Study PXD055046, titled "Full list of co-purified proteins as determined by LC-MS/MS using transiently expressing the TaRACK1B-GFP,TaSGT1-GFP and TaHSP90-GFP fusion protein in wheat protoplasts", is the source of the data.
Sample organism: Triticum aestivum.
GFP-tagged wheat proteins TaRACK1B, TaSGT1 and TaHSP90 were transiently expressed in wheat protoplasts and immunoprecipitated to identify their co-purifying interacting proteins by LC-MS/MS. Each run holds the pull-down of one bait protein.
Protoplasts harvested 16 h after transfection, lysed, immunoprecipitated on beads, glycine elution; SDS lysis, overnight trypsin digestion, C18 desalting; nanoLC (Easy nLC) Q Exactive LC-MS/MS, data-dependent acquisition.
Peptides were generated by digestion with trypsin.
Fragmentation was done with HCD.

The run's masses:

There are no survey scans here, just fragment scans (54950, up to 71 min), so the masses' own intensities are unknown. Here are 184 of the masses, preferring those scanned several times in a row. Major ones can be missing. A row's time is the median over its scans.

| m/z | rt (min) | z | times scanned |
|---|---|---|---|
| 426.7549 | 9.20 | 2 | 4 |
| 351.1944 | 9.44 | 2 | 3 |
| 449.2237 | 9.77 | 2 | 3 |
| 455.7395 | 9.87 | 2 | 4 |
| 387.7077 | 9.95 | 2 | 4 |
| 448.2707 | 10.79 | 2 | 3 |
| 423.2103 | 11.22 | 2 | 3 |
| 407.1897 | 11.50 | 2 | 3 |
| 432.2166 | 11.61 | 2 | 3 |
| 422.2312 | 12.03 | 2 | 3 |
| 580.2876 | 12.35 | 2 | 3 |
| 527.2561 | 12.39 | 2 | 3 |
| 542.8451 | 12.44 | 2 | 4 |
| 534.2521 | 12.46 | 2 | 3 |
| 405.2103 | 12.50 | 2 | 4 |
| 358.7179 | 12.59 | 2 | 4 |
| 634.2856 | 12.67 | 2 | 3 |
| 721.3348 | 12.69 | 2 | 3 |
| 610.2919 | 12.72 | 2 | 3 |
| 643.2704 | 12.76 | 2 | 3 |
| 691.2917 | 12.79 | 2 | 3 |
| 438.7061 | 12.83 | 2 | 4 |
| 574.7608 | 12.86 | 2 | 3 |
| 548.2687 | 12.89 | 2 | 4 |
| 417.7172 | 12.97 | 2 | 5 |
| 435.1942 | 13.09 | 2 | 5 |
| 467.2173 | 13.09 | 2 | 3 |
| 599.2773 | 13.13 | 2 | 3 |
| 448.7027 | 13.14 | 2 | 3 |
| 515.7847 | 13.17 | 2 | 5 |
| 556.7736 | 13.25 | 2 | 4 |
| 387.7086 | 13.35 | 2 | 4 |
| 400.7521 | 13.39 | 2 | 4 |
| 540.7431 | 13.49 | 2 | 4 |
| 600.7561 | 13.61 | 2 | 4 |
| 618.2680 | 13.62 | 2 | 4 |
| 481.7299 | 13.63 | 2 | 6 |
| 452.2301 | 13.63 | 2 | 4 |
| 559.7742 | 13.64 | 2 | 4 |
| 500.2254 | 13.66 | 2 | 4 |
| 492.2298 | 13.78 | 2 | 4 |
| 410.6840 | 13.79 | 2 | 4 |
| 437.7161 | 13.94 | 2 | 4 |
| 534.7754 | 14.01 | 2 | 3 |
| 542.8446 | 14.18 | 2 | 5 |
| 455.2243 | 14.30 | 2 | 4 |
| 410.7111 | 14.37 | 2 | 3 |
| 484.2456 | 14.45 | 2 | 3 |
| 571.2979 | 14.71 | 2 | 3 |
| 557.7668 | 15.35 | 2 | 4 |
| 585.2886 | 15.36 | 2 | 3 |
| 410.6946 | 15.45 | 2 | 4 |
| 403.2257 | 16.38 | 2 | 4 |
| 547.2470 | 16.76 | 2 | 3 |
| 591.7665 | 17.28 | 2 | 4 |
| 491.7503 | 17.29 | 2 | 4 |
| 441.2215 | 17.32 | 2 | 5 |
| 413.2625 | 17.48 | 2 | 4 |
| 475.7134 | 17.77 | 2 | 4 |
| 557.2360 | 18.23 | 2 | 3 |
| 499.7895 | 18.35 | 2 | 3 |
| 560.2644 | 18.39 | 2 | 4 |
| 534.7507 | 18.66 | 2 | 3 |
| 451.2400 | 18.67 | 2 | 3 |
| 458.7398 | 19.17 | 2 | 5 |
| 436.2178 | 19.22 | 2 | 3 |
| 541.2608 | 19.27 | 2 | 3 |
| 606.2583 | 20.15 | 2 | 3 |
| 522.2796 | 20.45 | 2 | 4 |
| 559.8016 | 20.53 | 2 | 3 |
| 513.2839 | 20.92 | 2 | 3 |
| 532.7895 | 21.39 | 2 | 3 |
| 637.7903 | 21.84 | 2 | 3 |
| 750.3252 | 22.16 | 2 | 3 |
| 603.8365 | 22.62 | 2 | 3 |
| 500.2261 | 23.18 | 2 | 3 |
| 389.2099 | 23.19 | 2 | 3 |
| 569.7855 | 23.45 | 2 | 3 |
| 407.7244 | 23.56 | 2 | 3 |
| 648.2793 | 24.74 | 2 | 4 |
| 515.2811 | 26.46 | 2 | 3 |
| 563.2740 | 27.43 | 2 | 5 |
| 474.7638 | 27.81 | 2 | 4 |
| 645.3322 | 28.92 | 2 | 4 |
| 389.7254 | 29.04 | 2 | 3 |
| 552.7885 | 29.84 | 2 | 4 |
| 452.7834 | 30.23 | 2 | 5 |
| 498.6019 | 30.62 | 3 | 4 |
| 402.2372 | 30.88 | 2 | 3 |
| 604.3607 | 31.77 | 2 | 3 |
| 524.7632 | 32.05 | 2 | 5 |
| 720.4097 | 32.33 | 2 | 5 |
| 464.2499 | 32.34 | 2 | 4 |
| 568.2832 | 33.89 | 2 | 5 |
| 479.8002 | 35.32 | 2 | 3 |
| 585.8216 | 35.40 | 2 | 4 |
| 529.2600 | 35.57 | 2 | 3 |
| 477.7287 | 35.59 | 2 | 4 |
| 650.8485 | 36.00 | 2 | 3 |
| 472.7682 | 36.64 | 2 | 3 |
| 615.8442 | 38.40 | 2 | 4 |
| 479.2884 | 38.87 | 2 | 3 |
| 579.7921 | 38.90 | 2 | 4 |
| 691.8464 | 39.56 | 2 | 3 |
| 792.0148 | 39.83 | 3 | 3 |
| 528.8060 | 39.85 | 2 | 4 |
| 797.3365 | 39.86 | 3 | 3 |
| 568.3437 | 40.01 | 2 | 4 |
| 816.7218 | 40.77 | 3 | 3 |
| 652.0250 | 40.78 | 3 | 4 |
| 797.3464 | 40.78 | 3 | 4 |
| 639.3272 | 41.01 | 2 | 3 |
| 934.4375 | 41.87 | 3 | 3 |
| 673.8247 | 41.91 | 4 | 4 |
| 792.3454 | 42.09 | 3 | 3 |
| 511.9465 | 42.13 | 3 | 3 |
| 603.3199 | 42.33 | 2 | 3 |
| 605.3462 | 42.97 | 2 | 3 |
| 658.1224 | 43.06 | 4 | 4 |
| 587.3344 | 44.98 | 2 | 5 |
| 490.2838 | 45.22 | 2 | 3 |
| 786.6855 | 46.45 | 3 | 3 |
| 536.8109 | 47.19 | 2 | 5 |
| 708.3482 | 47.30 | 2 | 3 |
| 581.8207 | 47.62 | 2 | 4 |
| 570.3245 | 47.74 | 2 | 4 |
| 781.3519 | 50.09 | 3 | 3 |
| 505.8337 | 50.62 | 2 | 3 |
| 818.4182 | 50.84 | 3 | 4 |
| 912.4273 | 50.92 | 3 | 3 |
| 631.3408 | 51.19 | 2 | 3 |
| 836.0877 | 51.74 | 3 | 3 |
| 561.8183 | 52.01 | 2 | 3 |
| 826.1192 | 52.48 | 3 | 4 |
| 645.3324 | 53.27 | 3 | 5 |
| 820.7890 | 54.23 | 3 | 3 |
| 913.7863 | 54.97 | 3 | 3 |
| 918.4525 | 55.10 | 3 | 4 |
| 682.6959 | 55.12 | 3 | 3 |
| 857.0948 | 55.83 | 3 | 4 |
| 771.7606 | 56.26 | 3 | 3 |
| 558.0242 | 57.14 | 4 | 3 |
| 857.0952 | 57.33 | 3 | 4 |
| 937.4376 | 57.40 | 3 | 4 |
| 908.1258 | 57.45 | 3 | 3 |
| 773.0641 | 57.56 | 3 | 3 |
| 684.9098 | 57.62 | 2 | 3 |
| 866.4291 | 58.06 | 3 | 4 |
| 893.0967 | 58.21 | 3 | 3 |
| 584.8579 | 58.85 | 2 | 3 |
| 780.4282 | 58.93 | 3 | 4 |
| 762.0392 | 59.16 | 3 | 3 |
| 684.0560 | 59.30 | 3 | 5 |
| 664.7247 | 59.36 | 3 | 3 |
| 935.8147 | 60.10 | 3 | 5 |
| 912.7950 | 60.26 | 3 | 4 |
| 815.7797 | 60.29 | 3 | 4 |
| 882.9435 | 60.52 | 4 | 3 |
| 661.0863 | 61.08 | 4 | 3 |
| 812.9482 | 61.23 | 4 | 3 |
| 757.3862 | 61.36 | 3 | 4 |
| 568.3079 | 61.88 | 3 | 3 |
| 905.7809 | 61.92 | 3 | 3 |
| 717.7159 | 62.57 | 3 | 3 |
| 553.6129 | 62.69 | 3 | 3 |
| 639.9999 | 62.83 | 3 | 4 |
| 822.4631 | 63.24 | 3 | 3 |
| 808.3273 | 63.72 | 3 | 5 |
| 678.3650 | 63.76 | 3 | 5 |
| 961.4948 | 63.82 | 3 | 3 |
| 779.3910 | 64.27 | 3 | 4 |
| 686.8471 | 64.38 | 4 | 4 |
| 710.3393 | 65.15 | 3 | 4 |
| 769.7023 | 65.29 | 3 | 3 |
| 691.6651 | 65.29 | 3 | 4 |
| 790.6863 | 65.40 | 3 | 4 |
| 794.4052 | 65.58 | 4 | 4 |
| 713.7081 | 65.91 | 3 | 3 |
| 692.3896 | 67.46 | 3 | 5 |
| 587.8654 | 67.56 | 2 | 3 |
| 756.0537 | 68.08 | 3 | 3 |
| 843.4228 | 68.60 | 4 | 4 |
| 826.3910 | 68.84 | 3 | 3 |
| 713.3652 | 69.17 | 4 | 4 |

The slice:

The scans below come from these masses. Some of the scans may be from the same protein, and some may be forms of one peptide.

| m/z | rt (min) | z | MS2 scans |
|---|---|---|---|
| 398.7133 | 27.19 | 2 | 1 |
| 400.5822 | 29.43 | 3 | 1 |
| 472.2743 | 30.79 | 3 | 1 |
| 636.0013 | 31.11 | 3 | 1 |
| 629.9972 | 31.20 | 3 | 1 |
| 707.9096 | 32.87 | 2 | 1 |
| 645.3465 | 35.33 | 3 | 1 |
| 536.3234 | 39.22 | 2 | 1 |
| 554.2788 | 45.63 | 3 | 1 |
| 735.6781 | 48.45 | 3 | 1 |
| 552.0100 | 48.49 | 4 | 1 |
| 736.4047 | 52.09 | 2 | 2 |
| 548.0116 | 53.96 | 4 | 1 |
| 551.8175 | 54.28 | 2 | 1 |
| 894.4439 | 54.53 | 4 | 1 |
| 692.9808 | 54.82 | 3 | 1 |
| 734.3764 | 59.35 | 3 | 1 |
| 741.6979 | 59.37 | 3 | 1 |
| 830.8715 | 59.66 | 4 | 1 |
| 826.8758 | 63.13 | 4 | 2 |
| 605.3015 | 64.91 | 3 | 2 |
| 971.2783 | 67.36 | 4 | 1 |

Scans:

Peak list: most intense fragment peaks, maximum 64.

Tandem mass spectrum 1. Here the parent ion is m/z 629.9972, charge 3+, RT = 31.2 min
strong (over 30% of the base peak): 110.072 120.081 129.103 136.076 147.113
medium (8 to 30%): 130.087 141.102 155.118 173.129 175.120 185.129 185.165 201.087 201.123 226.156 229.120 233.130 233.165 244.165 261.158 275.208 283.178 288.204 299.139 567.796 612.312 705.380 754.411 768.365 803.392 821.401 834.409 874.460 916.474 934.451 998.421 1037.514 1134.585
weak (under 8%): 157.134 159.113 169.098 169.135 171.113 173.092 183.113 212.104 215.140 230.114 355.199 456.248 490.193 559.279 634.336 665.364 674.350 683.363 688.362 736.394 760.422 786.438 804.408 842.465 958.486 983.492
Peak assignments:
mz,ion
129.103,y1-H2O
136.076,immonium Y
147.113,y1
1134.585,y10
874.460,y8
130.087,y1-NH3
567.796,y10++
754.411,b9
275.208,y2
355.199,internal GT[-18.0106]LT
760.422,y7
736.394,b9-H2O
230.114,b3
559.279,y10-NH3++
665.364,b8-H2O
212.104,b3-H2O
490.193,internal PYND
Peptide candidates:
#1 GATVGT[-18.0106]LTAPYNDAEAVKK - very weak
#2 GATVGTLT[-18.0106]APYNDAEAVKK - very weak
Localization is not certain.
From: Glutamate-1-semialdehyde 2,1-aminomutase, chloroplastic (A0A3B6SIC2), if the peptide is right

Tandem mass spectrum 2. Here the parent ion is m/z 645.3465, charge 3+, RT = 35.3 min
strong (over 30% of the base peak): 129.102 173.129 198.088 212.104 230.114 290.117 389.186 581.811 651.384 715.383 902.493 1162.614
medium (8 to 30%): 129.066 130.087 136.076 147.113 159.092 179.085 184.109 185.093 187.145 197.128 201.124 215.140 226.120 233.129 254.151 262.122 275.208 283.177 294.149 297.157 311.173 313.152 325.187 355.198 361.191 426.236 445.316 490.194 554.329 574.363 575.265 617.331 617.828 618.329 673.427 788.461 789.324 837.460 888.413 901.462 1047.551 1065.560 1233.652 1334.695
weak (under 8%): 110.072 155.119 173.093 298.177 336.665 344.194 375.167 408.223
Peak assignments:
mz,ion
1162.614,y10
715.383,y13-H2O++
581.811,y10++
212.104,b3-H2O
173.129,internal TV-CO
230.114,b3
129.102,y1-H2O
902.493,y8
1233.652,y11
311.173,b4-H2O
147.113,y1
129.066,b2
618.329,y11++ iso2
1065.560,y9
673.427,y6
1334.695,y12
617.828,y11++ iso1
490.194,internal PYND
215.140,internal TL
574.363,y5
275.208,y2
617.331,y11++
187.145,internal TL-CO
201.124,internal TV
136.076,immonium Y
788.461,y7
445.316,y4
130.087,y1-NH3
197.128,internal TL-H2O
1047.551,y9-H2O
173.093,internal AT
375.167,internal PYN
Peptide candidates:
#1 GATVGTLTAPYNDVEAVKK - very strong
From: a variant or close relative of Glutamate-1-semialdehyde 2,1-aminomutase, chloroplastic (A0A3B6SIC2)

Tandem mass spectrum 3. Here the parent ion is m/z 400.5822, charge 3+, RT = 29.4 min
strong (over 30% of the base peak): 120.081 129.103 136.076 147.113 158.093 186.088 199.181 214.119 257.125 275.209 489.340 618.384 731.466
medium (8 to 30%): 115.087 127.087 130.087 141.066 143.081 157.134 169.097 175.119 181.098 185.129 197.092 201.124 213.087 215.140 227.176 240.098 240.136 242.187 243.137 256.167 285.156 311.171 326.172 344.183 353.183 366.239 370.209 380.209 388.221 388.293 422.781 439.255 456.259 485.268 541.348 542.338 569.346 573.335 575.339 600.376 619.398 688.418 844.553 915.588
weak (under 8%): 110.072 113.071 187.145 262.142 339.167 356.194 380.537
Peak assignments:
mz,ion
129.103,y1-H2O
618.384,y5
731.466,y6
275.209,y2
257.125,internal NAA
214.119,b2
489.340,y4
147.113,y1
844.553,y7
915.588,y8
344.183,internal IET
197.092,b2-NH3
600.376,y5-H2O
326.172,internal IET-H2O
130.087,y1-NH3
370.209,internal NAAL
388.293,y3
285.156,b3
256.167,internal AAL
422.781,y7++
366.239,y6++
339.167,b4-NH3
356.194,b4
Peptide candidates:
#1 VNAALIETLKK - very strong
From: Glutamate-1-semialdehyde 2,1-aminomutase, chloroplastic (A0A3B6SIC2)

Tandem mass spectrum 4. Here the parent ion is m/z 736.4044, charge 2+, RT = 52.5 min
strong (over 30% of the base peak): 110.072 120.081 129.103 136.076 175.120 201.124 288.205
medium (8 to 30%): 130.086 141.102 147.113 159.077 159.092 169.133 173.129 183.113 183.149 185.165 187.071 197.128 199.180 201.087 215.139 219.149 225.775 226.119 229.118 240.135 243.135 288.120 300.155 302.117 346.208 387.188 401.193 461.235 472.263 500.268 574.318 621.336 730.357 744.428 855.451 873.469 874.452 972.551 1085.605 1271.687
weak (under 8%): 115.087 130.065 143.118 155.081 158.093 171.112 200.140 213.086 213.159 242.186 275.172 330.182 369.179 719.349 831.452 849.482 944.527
Peak assignments:
mz,ion
129.103,y1-H2O
201.124,b2
147.113,y1
873.469,y9
972.551,y10
173.129,a2
744.428,y8
288.120,internal TGE
300.155,internal GEL
240.135,b3-H2O
500.268,b5
346.208,y4
387.188,b4
130.086,y1-NH3
183.113,b2-H2O
855.451,y9-H2O
574.318,y6
1271.687,y13
461.235,y5
1085.605,y11
369.179,b4-H2O
275.172,y3
200.140,y2-H2O
Peptide candidates:
#1 VTGELVQ[+0.9840]GILDAGAK - very strong
From: Glutamate-1-semialdehyde 2,1-aminomutase, chloroplastic (A0A3B6SIC2)

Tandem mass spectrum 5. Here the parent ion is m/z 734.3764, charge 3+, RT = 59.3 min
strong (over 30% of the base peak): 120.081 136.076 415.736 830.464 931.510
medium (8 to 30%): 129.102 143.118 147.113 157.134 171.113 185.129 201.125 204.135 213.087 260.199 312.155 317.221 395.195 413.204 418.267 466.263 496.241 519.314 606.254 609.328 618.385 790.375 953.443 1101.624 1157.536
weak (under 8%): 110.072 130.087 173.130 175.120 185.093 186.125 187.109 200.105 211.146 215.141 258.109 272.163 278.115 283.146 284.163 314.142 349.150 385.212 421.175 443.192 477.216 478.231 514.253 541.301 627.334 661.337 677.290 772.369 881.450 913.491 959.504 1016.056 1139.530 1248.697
Peak assignments:
mz,ion
136.076,immonium Y
830.464,y8
120.081,immonium F
415.736,y8++
931.510,y9
790.375,b8
157.134,a2
185.129,b2
213.087,internal PD
204.135,y2
129.102,y1-H2O
519.314,y5
1101.624,y11
618.385,y6
143.118,internal GI-CO
418.267,y4
312.155,internal PDV
147.113,y1
413.204,internal TPDV
171.113,internal GI
466.263,y9++
317.221,y3
953.443,b9
1157.536,b11
201.125,y4-NH3++
187.109,y2-NH3
514.253,internal PDVTT
200.105,internal AQ
421.175,internal QEY
215.141,internal IT
661.337,b7
185.093,internal PD-CO
130.087,y1-NH3
627.334,internal PDVTTL
272.163,internal GIT
1139.530,b11-H2O
258.109,internal QE
186.125,y2-H2O
1248.697,y12
913.491,y9-H2O
349.150,internal AYGG
278.115,internal YGG
772.369,b8-H2O
Peptide candidates:
#1 LAYGGAQEYFGITPDVTTLGK - very strong
From: Glutamate-1-semialdehyde 2,1-aminomutase, chloroplastic (A0A3B6SIC2)

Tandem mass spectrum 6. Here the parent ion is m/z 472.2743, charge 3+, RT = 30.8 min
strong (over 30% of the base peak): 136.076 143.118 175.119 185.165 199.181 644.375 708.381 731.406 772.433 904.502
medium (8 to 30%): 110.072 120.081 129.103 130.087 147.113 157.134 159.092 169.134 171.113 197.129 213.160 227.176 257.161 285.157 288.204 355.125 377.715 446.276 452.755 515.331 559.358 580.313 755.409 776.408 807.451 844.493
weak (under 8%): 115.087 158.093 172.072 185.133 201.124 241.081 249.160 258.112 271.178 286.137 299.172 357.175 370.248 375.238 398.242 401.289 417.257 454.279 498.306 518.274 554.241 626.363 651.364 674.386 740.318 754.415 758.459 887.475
Peak assignments:
mz,ion
904.502,y9
199.181,a2
708.381,y7
136.076,immonium Y
452.755,y9++
129.103,y1-H2O
147.113,y1
807.451,y8
285.157,internal IGGG
227.176,b2
130.087,y1-NH3
417.257,y4
172.072,internal GGG
651.364,y6
370.248,a5
887.475,y9-NH3
398.242,b5
Peptide candidates:
#1 IIGGGLPVGAYGGRK - very strong
From: Glutamate-1-semialdehyde 2,1-aminomutase, chloroplastic (A0A3B6SIC2)

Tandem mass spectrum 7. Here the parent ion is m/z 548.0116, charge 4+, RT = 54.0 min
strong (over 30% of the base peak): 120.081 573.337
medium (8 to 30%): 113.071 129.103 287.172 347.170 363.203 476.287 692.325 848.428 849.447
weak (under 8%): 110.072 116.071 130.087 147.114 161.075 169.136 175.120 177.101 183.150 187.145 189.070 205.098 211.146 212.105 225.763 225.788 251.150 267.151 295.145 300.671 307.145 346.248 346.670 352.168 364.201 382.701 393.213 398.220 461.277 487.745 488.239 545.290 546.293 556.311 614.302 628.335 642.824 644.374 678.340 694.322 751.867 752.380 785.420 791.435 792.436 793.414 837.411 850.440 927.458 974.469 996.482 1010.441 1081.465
Peak assignments:
mz,ion
120.081,immonium F
129.103,y1-H2O
161.075,a2
642.824,y12++
147.114,y1
110.072,immonium H
678.340,y13++
974.469,y8
130.087,y1-NH3
346.248,y3
352.168,internal FGF
189.070,b2
614.302,y11++
837.411,y7
461.277,y4
927.458,y17++
212.105,internal GGP
487.745,y8++
751.867,y14++
Peptide candidates:
#1 GMFGFFFAGGPVHNFDDAKK - very strong
From: Glutamate-1-semialdehyde 2,1-aminomutase, chloroplastic (A0A3B6SIC2)
Likely also present: LHFFM[+15.9949]VGFAPLTSR, 3+, precursor 546.95. Ions: y1 175.120, b2 251.150, y3 363.203, b3 398.220, y4 476.287, b4 545.290, y5 573.337, y6 644.374, b5 692.325

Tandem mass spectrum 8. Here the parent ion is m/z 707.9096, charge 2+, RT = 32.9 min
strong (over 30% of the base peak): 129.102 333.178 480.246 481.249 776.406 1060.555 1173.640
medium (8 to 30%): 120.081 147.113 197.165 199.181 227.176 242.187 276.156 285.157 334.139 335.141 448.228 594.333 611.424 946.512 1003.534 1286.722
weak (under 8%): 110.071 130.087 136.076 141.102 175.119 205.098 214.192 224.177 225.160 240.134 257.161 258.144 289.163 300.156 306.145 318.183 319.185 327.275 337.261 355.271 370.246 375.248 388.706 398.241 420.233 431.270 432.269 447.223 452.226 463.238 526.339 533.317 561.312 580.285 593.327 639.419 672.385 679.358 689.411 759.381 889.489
Peak assignments:
mz,ion
1173.640,y13
1060.555,y12
776.406,y8
1003.534,y11
1286.722,y14
285.157,internal IGGG
946.512,y10
611.424,a7
242.187,b2
355.271,b3
580.285,y6
175.119,y1
214.192,a2
639.419,b7
337.261,b3-H2O
327.275,a3
759.381,y8-NH3
224.177,b2-H2O
136.076,immonium Y
889.489,y9
388.706,y8++
225.160,b2-NH3
452.226,y4
526.339,b6
679.358,y7
289.163,y3
Peptide candidates:
#1 KIIGGGLPVGAYGGR - very strong
From: Glutamate-1-semialdehyde 2,1-aminomutase, chloroplastic (A0A3B6SIC2)

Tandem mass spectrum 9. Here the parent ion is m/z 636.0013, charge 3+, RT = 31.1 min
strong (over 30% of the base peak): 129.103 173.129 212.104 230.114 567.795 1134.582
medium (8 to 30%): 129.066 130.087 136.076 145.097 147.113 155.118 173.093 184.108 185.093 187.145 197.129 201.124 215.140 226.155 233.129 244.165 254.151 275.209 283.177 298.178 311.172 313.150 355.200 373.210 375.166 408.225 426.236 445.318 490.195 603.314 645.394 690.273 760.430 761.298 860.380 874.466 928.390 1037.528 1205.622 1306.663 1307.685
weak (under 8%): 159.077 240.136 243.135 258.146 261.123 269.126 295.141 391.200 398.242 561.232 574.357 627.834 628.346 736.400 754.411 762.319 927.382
Peak assignments:
mz,ion
1134.582,y10
212.104,b3-H2O
567.795,y10++
230.114,b3
173.129,internal TV-CO
129.103,y1-H2O
874.466,y8
1205.622,y11
233.129,internal PY-CO
311.172,b4-H2O
147.113,y1
1037.528,y9
603.314,y11++
129.066,b2
645.394,y6
275.209,y2
1306.663,y12
215.140,internal TL
201.124,internal TV
136.076,immonium Y
187.145,internal TL-CO
197.129,internal TL-H2O
490.195,internal PYND
173.093,internal AT
760.430,y7
130.087,y1-NH3
373.210,internal GTLT
375.166,internal PYN
445.318,y4
145.097,internal AT-CO
690.273,internal PYNDAE
261.123,internal PY
754.411,b9-H2O
240.136,internal TVG-H2O
574.357,y5
159.077,internal GT
561.232,internal PYNDA
258.146,internal TVG
Peptide candidates:
#1 GATVGTLTAPYNDAEAVKK - very strong
From: Glutamate-1-semialdehyde 2,1-aminomutase, chloroplastic (A0A3B6SIC2)

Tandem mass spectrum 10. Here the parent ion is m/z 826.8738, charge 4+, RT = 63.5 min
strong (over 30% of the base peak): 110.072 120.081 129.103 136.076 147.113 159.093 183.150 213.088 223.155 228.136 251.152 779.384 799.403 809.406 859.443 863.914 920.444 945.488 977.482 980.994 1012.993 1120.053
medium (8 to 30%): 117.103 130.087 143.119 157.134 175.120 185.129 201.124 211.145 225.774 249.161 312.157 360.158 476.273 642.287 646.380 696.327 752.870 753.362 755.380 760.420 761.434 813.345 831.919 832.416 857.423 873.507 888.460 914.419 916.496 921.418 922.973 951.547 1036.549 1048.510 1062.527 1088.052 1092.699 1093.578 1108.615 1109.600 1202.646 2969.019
Peak assignments:
mz,ion
136.076,immonium Y
129.103,y1-H2O
110.072,immonium H
147.113,y1
159.093,immonium W
1093.578,y11
753.362,y15-NH3++
755.380,y7
130.087,y1-NH3
642.287,y6
752.870,y15-H2O++
1036.549,y10
813.345,b7
Peptide candidates:
#1 GSHMWDVDGNEYIDYVGSWGPAIIGHADDK - weak
From: Glutamate-1-semialdehyde 2,1-aminomutase, chloroplastic (A0A3B6SIC2), if the peptide is right

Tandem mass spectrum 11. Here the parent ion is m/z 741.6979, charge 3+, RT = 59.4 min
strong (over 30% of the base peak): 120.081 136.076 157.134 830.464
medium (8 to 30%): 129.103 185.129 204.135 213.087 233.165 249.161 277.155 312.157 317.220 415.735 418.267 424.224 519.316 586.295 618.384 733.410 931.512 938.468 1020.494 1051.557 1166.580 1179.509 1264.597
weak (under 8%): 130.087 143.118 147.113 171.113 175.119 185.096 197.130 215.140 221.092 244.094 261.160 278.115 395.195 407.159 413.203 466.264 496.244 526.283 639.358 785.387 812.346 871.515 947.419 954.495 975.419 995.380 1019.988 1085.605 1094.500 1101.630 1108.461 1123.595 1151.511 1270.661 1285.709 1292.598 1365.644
Compared with scan 5, the neutral mass is about 21.96 Da heavier. The peaks in common include scan 5's y4, y5, y6, y8, y8++, y9, y9++ and y11. Shifted by that mass: that scan's b9 to 975.419, b11 to 1179.509.
Peak assignments:
mz,ion
136.076,immonium Y
120.081,immonium F
830.464,y8
157.134,a2
1179.509,b11
185.129,b2
204.135,y2
415.735,y8++
931.512,y9
129.103,y1-H2O
733.410,y7
519.316,y5
618.384,y6
1020.494,y19++ iso1
317.220,y3
213.087,internal PD
1264.597,a12
418.267,y4
938.468,y18++
312.157,internal PDV
147.113,y1
975.419,b9
413.203,internal TPDV
278.115,internal YGG
171.113,internal GI
143.118,internal GI-CO
1019.988,y19++
197.130,internal IT-H2O
1151.511,a11
130.087,y1-NH3
221.092,internal YG
1101.630,y11
1292.598,b12
466.264,y9++
215.140,internal IT
Peptide candidates:
#1 LAYGGAQEYFGITPDVTTLGK with a sodium ion in place of a proton (+21.982 Da) (unlocalised) - strong
From: Glutamate-1-semialdehyde 2,1-aminomutase, chloroplastic (A0A3B6SIC2)

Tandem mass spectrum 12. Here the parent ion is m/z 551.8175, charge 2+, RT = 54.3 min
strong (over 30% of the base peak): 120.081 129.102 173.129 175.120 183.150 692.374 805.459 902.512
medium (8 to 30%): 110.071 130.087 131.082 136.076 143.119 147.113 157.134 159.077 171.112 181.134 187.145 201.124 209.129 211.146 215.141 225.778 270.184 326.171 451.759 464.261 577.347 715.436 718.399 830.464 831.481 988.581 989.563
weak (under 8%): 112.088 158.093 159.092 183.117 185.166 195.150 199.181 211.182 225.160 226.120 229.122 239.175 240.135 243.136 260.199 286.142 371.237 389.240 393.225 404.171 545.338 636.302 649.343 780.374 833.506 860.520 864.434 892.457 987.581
Peak assignments:
mz,ion
692.374,y6
183.150,internal LP-CO
173.129,a2
902.512,y8
120.081,immonium F
175.120,y1
805.459,y7
577.347,y5
326.171,internal PID
201.124,b2
464.261,y4
211.146,internal LP
451.759,y8++
270.184,a3
393.225,y3
158.093,y1-NH3
112.088,immonium R-NH3
Peptide candidates:
#1 SLPIDIAFAR - very strong
From: CDK5RAP3-like protein (A0A3B6THL0)
Likely also present: IGVIESLLEK, 2+, precursor 550.83. Ions: y1 147.113, b2 171.112, y3 389.240, y6 718.399, y7 831.481, y9 987.581

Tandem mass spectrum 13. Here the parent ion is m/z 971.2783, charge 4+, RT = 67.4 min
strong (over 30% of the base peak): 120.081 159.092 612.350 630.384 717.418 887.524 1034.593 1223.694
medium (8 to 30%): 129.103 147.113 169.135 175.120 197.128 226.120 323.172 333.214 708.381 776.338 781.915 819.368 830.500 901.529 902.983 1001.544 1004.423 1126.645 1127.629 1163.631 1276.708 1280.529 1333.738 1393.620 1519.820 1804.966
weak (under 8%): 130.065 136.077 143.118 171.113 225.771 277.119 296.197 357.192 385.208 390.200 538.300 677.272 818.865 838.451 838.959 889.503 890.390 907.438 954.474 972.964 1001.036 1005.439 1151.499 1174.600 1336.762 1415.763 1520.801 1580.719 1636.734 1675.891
Peak assignments:
mz,ion
612.350,y11++
1223.694,y11
120.081,immonium F
901.529,y8
902.983,b16++
1126.645,y10
1001.544,b18++ iso1
323.172,internal PPQ
708.381,b13++
781.915,b14++
1804.966,b16
175.120,y1
838.959,b15++ iso1
1001.036,b18++
838.451,b15++
1336.762,y12
385.208,internal EIAA
538.300,internal PVVGNA
1415.763,b13
1174.600,b10
296.197,internal PVV
390.200,internal LFE
1675.891,b15
Peptide candidates:
#1 KLFEDNKGEIAAVFLEPVVGNAGFIPPQPAFLNALR - strong
From: Glutamate-1-semialdehyde 2,1-aminomutase, chloroplastic (A0A3B6SIC2)

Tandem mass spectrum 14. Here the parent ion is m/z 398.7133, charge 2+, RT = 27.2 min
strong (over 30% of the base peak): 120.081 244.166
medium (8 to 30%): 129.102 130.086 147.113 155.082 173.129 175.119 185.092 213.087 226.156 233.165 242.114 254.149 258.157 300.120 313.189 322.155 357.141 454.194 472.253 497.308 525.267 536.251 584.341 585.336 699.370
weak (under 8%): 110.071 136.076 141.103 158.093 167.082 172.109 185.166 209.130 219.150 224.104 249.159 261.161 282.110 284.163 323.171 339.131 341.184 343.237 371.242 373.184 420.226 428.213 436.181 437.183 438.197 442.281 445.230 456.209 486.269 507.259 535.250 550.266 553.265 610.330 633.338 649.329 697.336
Peak assignments:
mz,ion
244.166,y2
226.156,y2-H2O
213.087,b2
129.102,y1-H2O
185.092,a2
147.113,y1
300.120,b3
699.370,y7
497.308,y5
357.141,internal DSPG
584.341,y6
525.267,a6
242.114,internal SPG
454.194,b5
130.086,y1-NH3
254.149,internal PGV
436.181,b5-H2O
341.184,y7-H2O++
535.250,b6-H2O
553.265,b6
284.163,y6-NH3++
282.110,b3-H2O
224.104,internal SPG-H2O
343.237,y3
249.159,y5++
Peptide candidates:
#1 PDSPGVPK - very strong
From: Glutamate-1-semialdehyde 2,1-aminomutase, chloroplastic (A0A3B6SIC2)

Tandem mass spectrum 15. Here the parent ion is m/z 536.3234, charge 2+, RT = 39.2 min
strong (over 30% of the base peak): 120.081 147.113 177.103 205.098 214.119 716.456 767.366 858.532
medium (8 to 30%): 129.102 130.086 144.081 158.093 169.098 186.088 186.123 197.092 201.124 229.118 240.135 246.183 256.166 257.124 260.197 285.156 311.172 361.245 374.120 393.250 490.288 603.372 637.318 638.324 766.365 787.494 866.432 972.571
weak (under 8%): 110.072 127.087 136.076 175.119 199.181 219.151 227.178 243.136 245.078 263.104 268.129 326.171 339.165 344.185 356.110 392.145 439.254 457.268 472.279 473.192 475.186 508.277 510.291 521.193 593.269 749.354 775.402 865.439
Relative to scan 3, this peptide measures about 128.09 Da lighter. The peaks in common include that scan's b2, b3 and y1. Shifted by that mass: that scan's y3 to 260.197 (y2 here), y4 to 361.245 (y3 here), y5 to 490.288 (y4 here), y6 to 603.372 (y5 here), y7 to 716.456 (y6 here).
Peak assignments:
mz,ion
214.119,b2
716.456,y6
147.113,y1
858.532,y8
603.372,y5
787.494,y7
490.288,y4
361.245,y3
285.156,b3
129.102,y1-H2O
197.092,b2-NH3
972.571,y9
130.086,y1-NH3
257.124,internal NAA
256.166,internal AAL
186.123,a2
260.197,y2
339.165,b4-NH3
457.268,internal LIET
472.279,y4-H2O
326.171,internal IET-H2O
344.185,internal IET
268.129,b3-NH3
Peptide candidates:
#1 VNAALIETLK - very strong
From: Glutamate-1-semialdehyde 2,1-aminomutase, chloroplastic (A0A3B6SIC2)
Likely also present: GFVEEDFVK, 2+, precursor 535.26. Ions: b2 205.098, y2 246.183, y3 393.250, y4 508.277, y5 637.318, y6 766.365

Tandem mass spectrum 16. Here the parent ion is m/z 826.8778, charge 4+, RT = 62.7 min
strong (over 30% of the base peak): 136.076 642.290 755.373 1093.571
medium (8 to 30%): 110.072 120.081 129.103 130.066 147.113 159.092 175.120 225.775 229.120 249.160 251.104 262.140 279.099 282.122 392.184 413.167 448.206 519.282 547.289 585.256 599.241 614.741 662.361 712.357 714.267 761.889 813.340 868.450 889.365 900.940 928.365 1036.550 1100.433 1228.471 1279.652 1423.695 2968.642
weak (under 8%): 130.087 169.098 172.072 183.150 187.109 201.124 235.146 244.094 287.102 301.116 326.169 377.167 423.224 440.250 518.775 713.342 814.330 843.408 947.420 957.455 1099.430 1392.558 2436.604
Peak assignments:
mz,ion
136.076,immonium Y
755.373,y7
642.290,y6
1093.571,y11
159.092,immonium W
1036.550,y10
1228.471,b11
1423.695,y14
279.099,internal DY
712.357,y14++
813.340,b7
147.113,y1
129.103,y1-H2O
110.072,immonium H
868.450,y8
392.184,internal YID
714.267,b6
614.741,b11++
229.120,internal ID
282.122,b3
262.140,y2
251.104,internal DY-CO
928.365,b8
1279.652,y12
761.889,y15++
900.940,y17++
585.256,y5
547.289,y11++
448.206,y4
413.167,b4
599.241,b5
172.072,internal GN
1099.430,b10
201.124,internal ID-CO
287.102,internal DGN
301.116,internal GNE
518.775,y10++
130.087,y1-NH3
377.167,y3
244.094,internal NE
843.408,y16++
169.098,internal PA
Peptide candidates:
#1 GSHMWDVDGNEYIDYVGSWGPAIIGHADDK - strong
From: Glutamate-1-semialdehyde 2,1-aminomutase, chloroplastic (A0A3B6SIC2)

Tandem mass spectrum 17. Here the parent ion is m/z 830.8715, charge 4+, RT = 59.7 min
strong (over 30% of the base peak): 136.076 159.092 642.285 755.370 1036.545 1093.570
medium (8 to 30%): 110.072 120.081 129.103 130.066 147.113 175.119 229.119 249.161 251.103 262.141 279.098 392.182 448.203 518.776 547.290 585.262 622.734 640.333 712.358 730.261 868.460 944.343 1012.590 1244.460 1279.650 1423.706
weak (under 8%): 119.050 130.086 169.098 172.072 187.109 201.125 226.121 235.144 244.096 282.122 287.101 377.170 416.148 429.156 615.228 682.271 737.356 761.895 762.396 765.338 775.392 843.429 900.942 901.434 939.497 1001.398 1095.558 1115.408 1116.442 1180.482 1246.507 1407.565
Against scan 16, this peptide measures about 15.97 Da heavier. The peaks in common include scan 16's y10++, y11, y11++, y12, y14, y14++, y15++ and y17++. Moved by the same mass, divided by the ion's charge: scan 16's b5 to 615.228, b8 to 944.343, b10 to 1115.408, b11 to 1244.460, b11++ to 622.734.
Peak assignments:
mz,ion
136.076,immonium Y
1093.570,y11
642.285,y6
1036.545,y10
755.370,y7
159.092,immonium W
1244.460,b11
129.103,y1-H2O
1423.706,y14
110.072,immonium H
622.734,b11++
392.182,internal YID
712.358,y14++
251.103,internal DY-CO
279.098,internal DY
262.141,y2
147.113,y1
868.460,y8
730.261,b6
448.203,y4
1279.650,y12
585.262,y5
944.343,b8
547.290,y11++
640.333,y12++
229.119,internal ID
518.776,y10++
939.497,y9
429.156,b4
130.086,y1-NH3
169.098,internal PA
1115.408,b10
172.072,internal GN
226.121,internal GPA
615.228,b5
287.101,internal DGN
377.170,y3
843.429,y16++
762.396,y15++ iso1
765.338,b7-CH4SO
201.125,internal ID-CO
282.122,b3
737.356,y7-H2O
244.096,internal NE
900.942,y17++
761.895,y15++
Peptide candidates:
#1 GSHM[+15.9949]WDVDGNEYIDYVGSWGPAIIGHADDK - very strong
From: Glutamate-1-semialdehyde 2,1-aminomutase, chloroplastic (A0A3B6SIC2)

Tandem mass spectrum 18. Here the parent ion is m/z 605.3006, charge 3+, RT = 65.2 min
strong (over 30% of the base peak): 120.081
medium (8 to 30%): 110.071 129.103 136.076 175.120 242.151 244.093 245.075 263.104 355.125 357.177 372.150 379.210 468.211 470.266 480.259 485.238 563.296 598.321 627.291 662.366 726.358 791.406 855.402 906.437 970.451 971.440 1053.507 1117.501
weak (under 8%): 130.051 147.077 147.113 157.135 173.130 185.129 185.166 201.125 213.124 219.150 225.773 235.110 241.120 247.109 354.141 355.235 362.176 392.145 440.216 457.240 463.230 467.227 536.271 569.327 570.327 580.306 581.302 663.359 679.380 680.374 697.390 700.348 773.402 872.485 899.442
Peak assignments:
mz,ion
120.081,immonium F
563.296,y5-CH4SO
627.291,y5
480.259,y4
906.437,y8-CH4SO
1053.507,y9-CH4SO
244.093,b2
357.177,internal DGAL
662.366,y6-CH4SO
175.120,y1
468.211,b5-NH3
355.125,b4-NH3
263.104,internal FD
726.358,y6
791.406,y7-CH4SO
598.321,b6
379.210,y3
485.238,b5
242.151,internal GAL
855.402,y7
372.150,b4
245.075,internal DE
1117.501,y9
467.227,b5-H2O
580.306,b6-H2O
581.302,b6-NH3
235.110,internal FD-CO
570.327,a6
697.390,b7
463.230,y4-NH3
392.145,internal FDE
185.129,internal AL
457.240,a5
157.135,internal AL-CO
355.235,internal GALL
354.141,b4-H2O
679.380,b7-H2O
Peptide candidates:
#1 QDGALLVFDEVM[+15.9949]TGFR - very strong
From: Glutamate-1-semialdehyde 2,1-aminomutase, chloroplastic (A0A3B6SIC2)

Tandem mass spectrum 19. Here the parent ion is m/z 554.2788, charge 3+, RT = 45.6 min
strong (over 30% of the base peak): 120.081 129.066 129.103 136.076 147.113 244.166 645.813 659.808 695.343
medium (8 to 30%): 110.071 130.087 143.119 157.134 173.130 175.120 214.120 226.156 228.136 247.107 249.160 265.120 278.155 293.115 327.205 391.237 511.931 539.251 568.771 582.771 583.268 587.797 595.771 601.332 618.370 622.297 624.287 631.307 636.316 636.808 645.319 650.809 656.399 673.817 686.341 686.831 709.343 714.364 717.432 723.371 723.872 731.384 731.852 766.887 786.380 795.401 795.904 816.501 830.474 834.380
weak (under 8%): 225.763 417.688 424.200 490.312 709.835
Relative to scan 14, this peptide measures about 864.40 Da heavier. Shared peaks include scan 14's y1, y2 and y5++.
Peak assignments:
mz,ion
244.166,y2
129.103,y1-H2O
147.113,y1
129.066,b2
795.904,y17++ iso1
226.156,y2-H2O
795.401,y17++
130.087,y1-NH3
766.887,y16++
249.160,y5++
723.872,y15++ iso1
723.371,y15++
686.341,y14-NH3++
228.136,internal GVA
636.316,y13-H2O++
636.808,y13-NH3++
417.688,y8++
Peptide candidates:
#1 AGSGVATLGLPDSPGVPK, carrying a calcium ion in place of two protons (+37.947 Da) at an undetermined site - strong
From: Glutamate-1-semialdehyde 2,1-aminomutase, chloroplastic (A0A3B6SIC2)

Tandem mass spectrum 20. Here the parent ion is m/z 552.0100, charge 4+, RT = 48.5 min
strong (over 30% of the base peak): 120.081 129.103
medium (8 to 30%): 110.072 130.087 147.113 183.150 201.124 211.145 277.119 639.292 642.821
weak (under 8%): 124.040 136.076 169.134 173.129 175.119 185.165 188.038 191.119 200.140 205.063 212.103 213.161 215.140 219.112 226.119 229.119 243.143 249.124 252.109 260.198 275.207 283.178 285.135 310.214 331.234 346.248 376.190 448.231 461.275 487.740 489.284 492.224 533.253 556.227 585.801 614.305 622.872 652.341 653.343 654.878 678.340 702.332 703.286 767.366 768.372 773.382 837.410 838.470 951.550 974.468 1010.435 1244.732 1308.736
Against scan 7, this peptide measures about 15.99 Da heavier. The peaks in common include scan 7's y3, y4, y7, y8, y8++, y11++, y12++ and y13++. Shifted by that mass: scan 7's b2 to 205.063.
Peak assignments:
mz,ion
120.081,immonium F
129.103,y1-H2O
147.113,y1
110.072,immonium H
130.087,y1-NH3
639.292,b6-CH4SO
642.821,y12++
678.340,y13++
974.468,y8
837.410,y7
492.224,b5-CH4SO
346.248,y3
703.286,b6
556.227,b5
191.119,internal FA-CO
614.305,y11++
487.740,y8++
212.103,internal GGP
585.801,y10++
205.063,b2
275.207,y2
448.231,internal PVHN
461.275,y4
219.112,internal FA
200.140,internal AK
252.109,internal HN
Peptide candidates:
#1 GM[+15.9949]FGFFFAGGPVHNFDDAKK - very strong
From: Glutamate-1-semialdehyde 2,1-aminomutase, chloroplastic (A0A3B6SIC2)

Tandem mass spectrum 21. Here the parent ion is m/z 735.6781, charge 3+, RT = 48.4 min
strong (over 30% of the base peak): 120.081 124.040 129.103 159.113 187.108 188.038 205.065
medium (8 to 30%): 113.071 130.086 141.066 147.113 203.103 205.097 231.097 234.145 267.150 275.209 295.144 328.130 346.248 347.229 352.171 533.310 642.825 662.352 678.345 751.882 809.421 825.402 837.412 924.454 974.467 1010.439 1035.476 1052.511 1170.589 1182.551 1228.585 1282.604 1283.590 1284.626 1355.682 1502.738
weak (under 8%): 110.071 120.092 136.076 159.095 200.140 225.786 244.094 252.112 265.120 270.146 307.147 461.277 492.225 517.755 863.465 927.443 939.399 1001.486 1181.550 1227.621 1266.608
The same neutral mass as scan 20, in a different charge state and at about the same time. The peaks in common include scan 20's y1, y2, y3, y4, y7, y8, y12++ and y13++.
Peak assignments:
mz,ion
120.081,immonium F
129.103,y1-H2O
205.065,b2
147.113,y1
1284.626,y12
974.467,y8
751.882,y14++
837.412,y7
825.402,y15++
1355.682,y13
642.825,y12++
678.345,y13++
1170.589,y10
141.066,b2-CH4SO
275.209,y2
346.248,y3
130.086,y1-NH3
1502.738,y14
1227.621,y11
461.277,y4
492.225,b5-CH4SO
110.071,immonium H
927.443,y17++
1266.608,y12-H2O
Peptide candidates:
#1 GM[+15.9949]FGFFFAGGPVHNFDDAKK - very strong
From: Glutamate-1-semialdehyde 2,1-aminomutase, chloroplastic (A0A3B6SIC2)
Likely also present: SVTEQDFEWLSK, 2+, precursor 734.85. Ions: b2 187.108, y2 234.145, y3 347.229, y4 533.310, y5 662.352, y6 809.421, y7 924.454, y8 1052.511, y9 1181.550, y10 1282.604

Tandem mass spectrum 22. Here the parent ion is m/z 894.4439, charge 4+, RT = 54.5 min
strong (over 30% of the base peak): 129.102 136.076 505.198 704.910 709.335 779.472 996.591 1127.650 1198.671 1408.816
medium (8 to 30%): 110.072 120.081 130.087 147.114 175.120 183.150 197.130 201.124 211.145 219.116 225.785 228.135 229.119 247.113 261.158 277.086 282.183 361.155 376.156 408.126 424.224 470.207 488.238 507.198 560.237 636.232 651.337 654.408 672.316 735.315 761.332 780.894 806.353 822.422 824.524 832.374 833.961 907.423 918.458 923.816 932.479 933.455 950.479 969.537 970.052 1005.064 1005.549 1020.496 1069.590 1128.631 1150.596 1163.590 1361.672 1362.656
Peak assignments:
mz,ion
505.198,b4
1198.671,y11
136.076,immonium Y
704.910,y13++
996.591,y9
1127.650,y10
1408.816,y13
376.156,b3
277.086,internal M[+15.9949]E
636.232,b5
824.524,y7
175.120,y1
1005.064,y20++
408.126,internal M[+15.9949]EM
201.124,a2
735.315,b6
110.072,immonium H
969.537,y19++
833.961,y16++
183.150,internal PL-CO
229.119,b2
923.816,y27+++
507.198,internal M[+15.9949]EMV
1150.596,y22++
654.408,y5
361.155,internal MTAG
806.353,b7
470.207,internal PAGPM[+15.9949]
282.183,internal PLA
211.145,internal PL
Peptide candidates:
#1 DIM[+15.9949]EMVAPAGPM[+15.9949]YQAGTLSGNPLAMTAGIHTLKR - very strong
From: Glutamate-1-semialdehyde 2,1-aminomutase, chloroplastic (A0A3B6SIC2)

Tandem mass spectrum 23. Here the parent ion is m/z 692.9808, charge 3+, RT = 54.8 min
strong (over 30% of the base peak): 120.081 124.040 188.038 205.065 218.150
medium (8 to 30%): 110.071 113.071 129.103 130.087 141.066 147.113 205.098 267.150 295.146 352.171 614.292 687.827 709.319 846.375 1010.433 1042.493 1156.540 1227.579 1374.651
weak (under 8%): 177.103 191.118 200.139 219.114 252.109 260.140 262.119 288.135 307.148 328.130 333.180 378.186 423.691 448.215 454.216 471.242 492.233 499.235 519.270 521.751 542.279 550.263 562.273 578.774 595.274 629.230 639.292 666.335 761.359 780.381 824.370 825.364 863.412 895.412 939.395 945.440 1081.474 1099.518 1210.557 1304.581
Relative to scan 20, the neutral mass is about 128.09 Da lighter. The peaks in common include scan 20's b2 and y1. Moved by the same mass, divided by the ion's charge: that scan's y3 to 218.150 (y2 here), y4 to 333.180 (y3 here), y7 to 709.319 (y6 here), y8 to 846.375 (y7 here), y8++ to 423.691 (y7++ here).
Peak assignments:
mz,ion
120.081,immonium F
205.065,b2
218.150,y2
1156.540,y11
846.375,y7
1227.579,y12
267.150,internal FF-CO
129.103,y1-H2O
147.113,y1
709.319,y6
141.066,b2-CH4SO
295.146,internal FF
1042.493,y9
205.098,internal FG
130.087,y1-NH3
614.292,y12++
687.827,y13++
1374.651,y13
110.071,immonium H
1099.518,y10
333.180,y3
578.774,y11++
761.359,y14++
288.135,b3-CH4SO
177.103,internal FG-CO
595.274,y5
262.119,internal NF
639.292,b6-CH4SO
521.751,y9++
191.118,internal FA-CO
499.235,internal FGFF
945.440,y8
219.114,internal FA
550.263,y10++
252.109,internal HN
200.139,y2-H2O
423.691,y7++
1210.557,y12-NH3
863.412,y16++
Peptide candidates:
#1 GM[+15.9949]FGFFFAGGPVHNFDDAK - very strong
From: Glutamate-1-semialdehyde 2,1-aminomutase, chloroplastic (A0A3B6SIC2)

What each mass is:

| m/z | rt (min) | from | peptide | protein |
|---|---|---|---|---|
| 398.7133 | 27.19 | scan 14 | PDSPGVPK | Glutamate-1-semialdehyde 2,1-aminomutase, chloroplastic (A0A3B6SIC2) |
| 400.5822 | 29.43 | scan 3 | VNAALIETLKK | Glutamate-1-semialdehyde 2,1-aminomutase, chloroplastic (A0A3B6SIC2) |
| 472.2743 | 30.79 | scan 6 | IIGGGLPVGAYGGRK | Glutamate-1-semialdehyde 2,1-aminomutase, chloroplastic (A0A3B6SIC2) |
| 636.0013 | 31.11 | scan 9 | GATVGTLTAPYNDAEAVKK | Glutamate-1-semialdehyde 2,1-aminomutase, chloroplastic (A0A3B6SIC2) |
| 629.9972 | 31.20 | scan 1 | GATVGT[-18.0106]LTAPYNDAEAVKK (only a guess) | Glutamate-1-semialdehyde 2,1-aminomutase, chloroplastic (A0A3B6SIC2), if the peptide is right |
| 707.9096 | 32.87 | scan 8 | KIIGGGLPVGAYGGR | Glutamate-1-semialdehyde 2,1-aminomutase, chloroplastic (A0A3B6SIC2) |
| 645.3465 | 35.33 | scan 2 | GATVGTLTAPYNDVEAVKK | a variant or close relative of Glutamate-1-semialdehyde 2,1-aminomutase, chloroplastic (A0A3B6SIC2) |
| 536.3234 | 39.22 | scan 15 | VNAALIETLK | Glutamate-1-semialdehyde 2,1-aminomutase, chloroplastic (A0A3B6SIC2) |
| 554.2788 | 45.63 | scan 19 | AGSGVATLGLPDSPGVPK + a calcium ion in place of two protons (+37.947 Da) (site open) | Glutamate-1-semialdehyde 2,1-aminomutase, chloroplastic (A0A3B6SIC2) |
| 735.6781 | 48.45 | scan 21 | GM[+15.9949]FGFFFAGGPVHNFDDAKK | Glutamate-1-semialdehyde 2,1-aminomutase, chloroplastic (A0A3B6SIC2) |
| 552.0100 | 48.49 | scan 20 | GM[+15.9949]FGFFFAGGPVHNFDDAKK | Glutamate-1-semialdehyde 2,1-aminomutase, chloroplastic (A0A3B6SIC2) |
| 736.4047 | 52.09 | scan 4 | VTGELVQ[+0.9840]GILDAGAK | Glutamate-1-semialdehyde 2,1-aminomutase, chloroplastic (A0A3B6SIC2) |
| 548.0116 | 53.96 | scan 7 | GMFGFFFAGGPVHNFDDAKK | Glutamate-1-semialdehyde 2,1-aminomutase, chloroplastic (A0A3B6SIC2) |
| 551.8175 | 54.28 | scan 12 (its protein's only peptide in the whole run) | SLPIDIAFAR | CDK5RAP3-like protein (A0A3B6THL0) (rests on one peptide) |
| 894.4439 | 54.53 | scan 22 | DIM[+15.9949]EMVAPAGPM[+15.9949]YQAGTLSGNPLAMTAGIHTLKR | Glutamate-1-semialdehyde 2,1-aminomutase, chloroplastic (A0A3B6SIC2) |
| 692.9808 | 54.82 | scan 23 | GM[+15.9949]FGFFFAGGPVHNFDDAK | Glutamate-1-semialdehyde 2,1-aminomutase, chloroplastic (A0A3B6SIC2) |
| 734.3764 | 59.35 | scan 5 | LAYGGAQEYFGITPDVTTLGK | Glutamate-1-semialdehyde 2,1-aminomutase, chloroplastic (A0A3B6SIC2) |
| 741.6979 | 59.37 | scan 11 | LAYGGAQEYFGITPDVTTLGK with a sodium ion in place of a proton (+21.982 Da); the site is not settled | Glutamate-1-semialdehyde 2,1-aminomutase, chloroplastic (A0A3B6SIC2) |
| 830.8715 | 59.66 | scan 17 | GSHM[+15.9949]WDVDGNEYIDYVGSWGPAIIGHADDK | Glutamate-1-semialdehyde 2,1-aminomutase, chloroplastic (A0A3B6SIC2) |
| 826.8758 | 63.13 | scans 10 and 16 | GSHMWDVDGNEYIDYVGSWGPAIIGHADDK | Glutamate-1-semialdehyde 2,1-aminomutase, chloroplastic (A0A3B6SIC2) |
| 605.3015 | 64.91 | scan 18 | QDGALLVFDEVM[+15.9949]TGFR | Glutamate-1-semialdehyde 2,1-aminomutase, chloroplastic (A0A3B6SIC2) |
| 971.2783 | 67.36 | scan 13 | KLFEDNKGEIAAVFLEPVVGNAGFIPPQPAFLNALR | Glutamate-1-semialdehyde 2,1-aminomutase, chloroplastic (A0A3B6SIC2) |

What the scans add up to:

- Scans 2, 3, 4, 5, 6, 7, 8, 9, 11, 13, 14, 15, 16, 17, 18, 19, 20, 21, 22 and 23: 16 peptides of Glutamate-1-semialdehyde 2,1-aminomutase, chloroplastic (A0A3B6SIC2) or of its close relatives. Scans 1 and 10 may belong here too.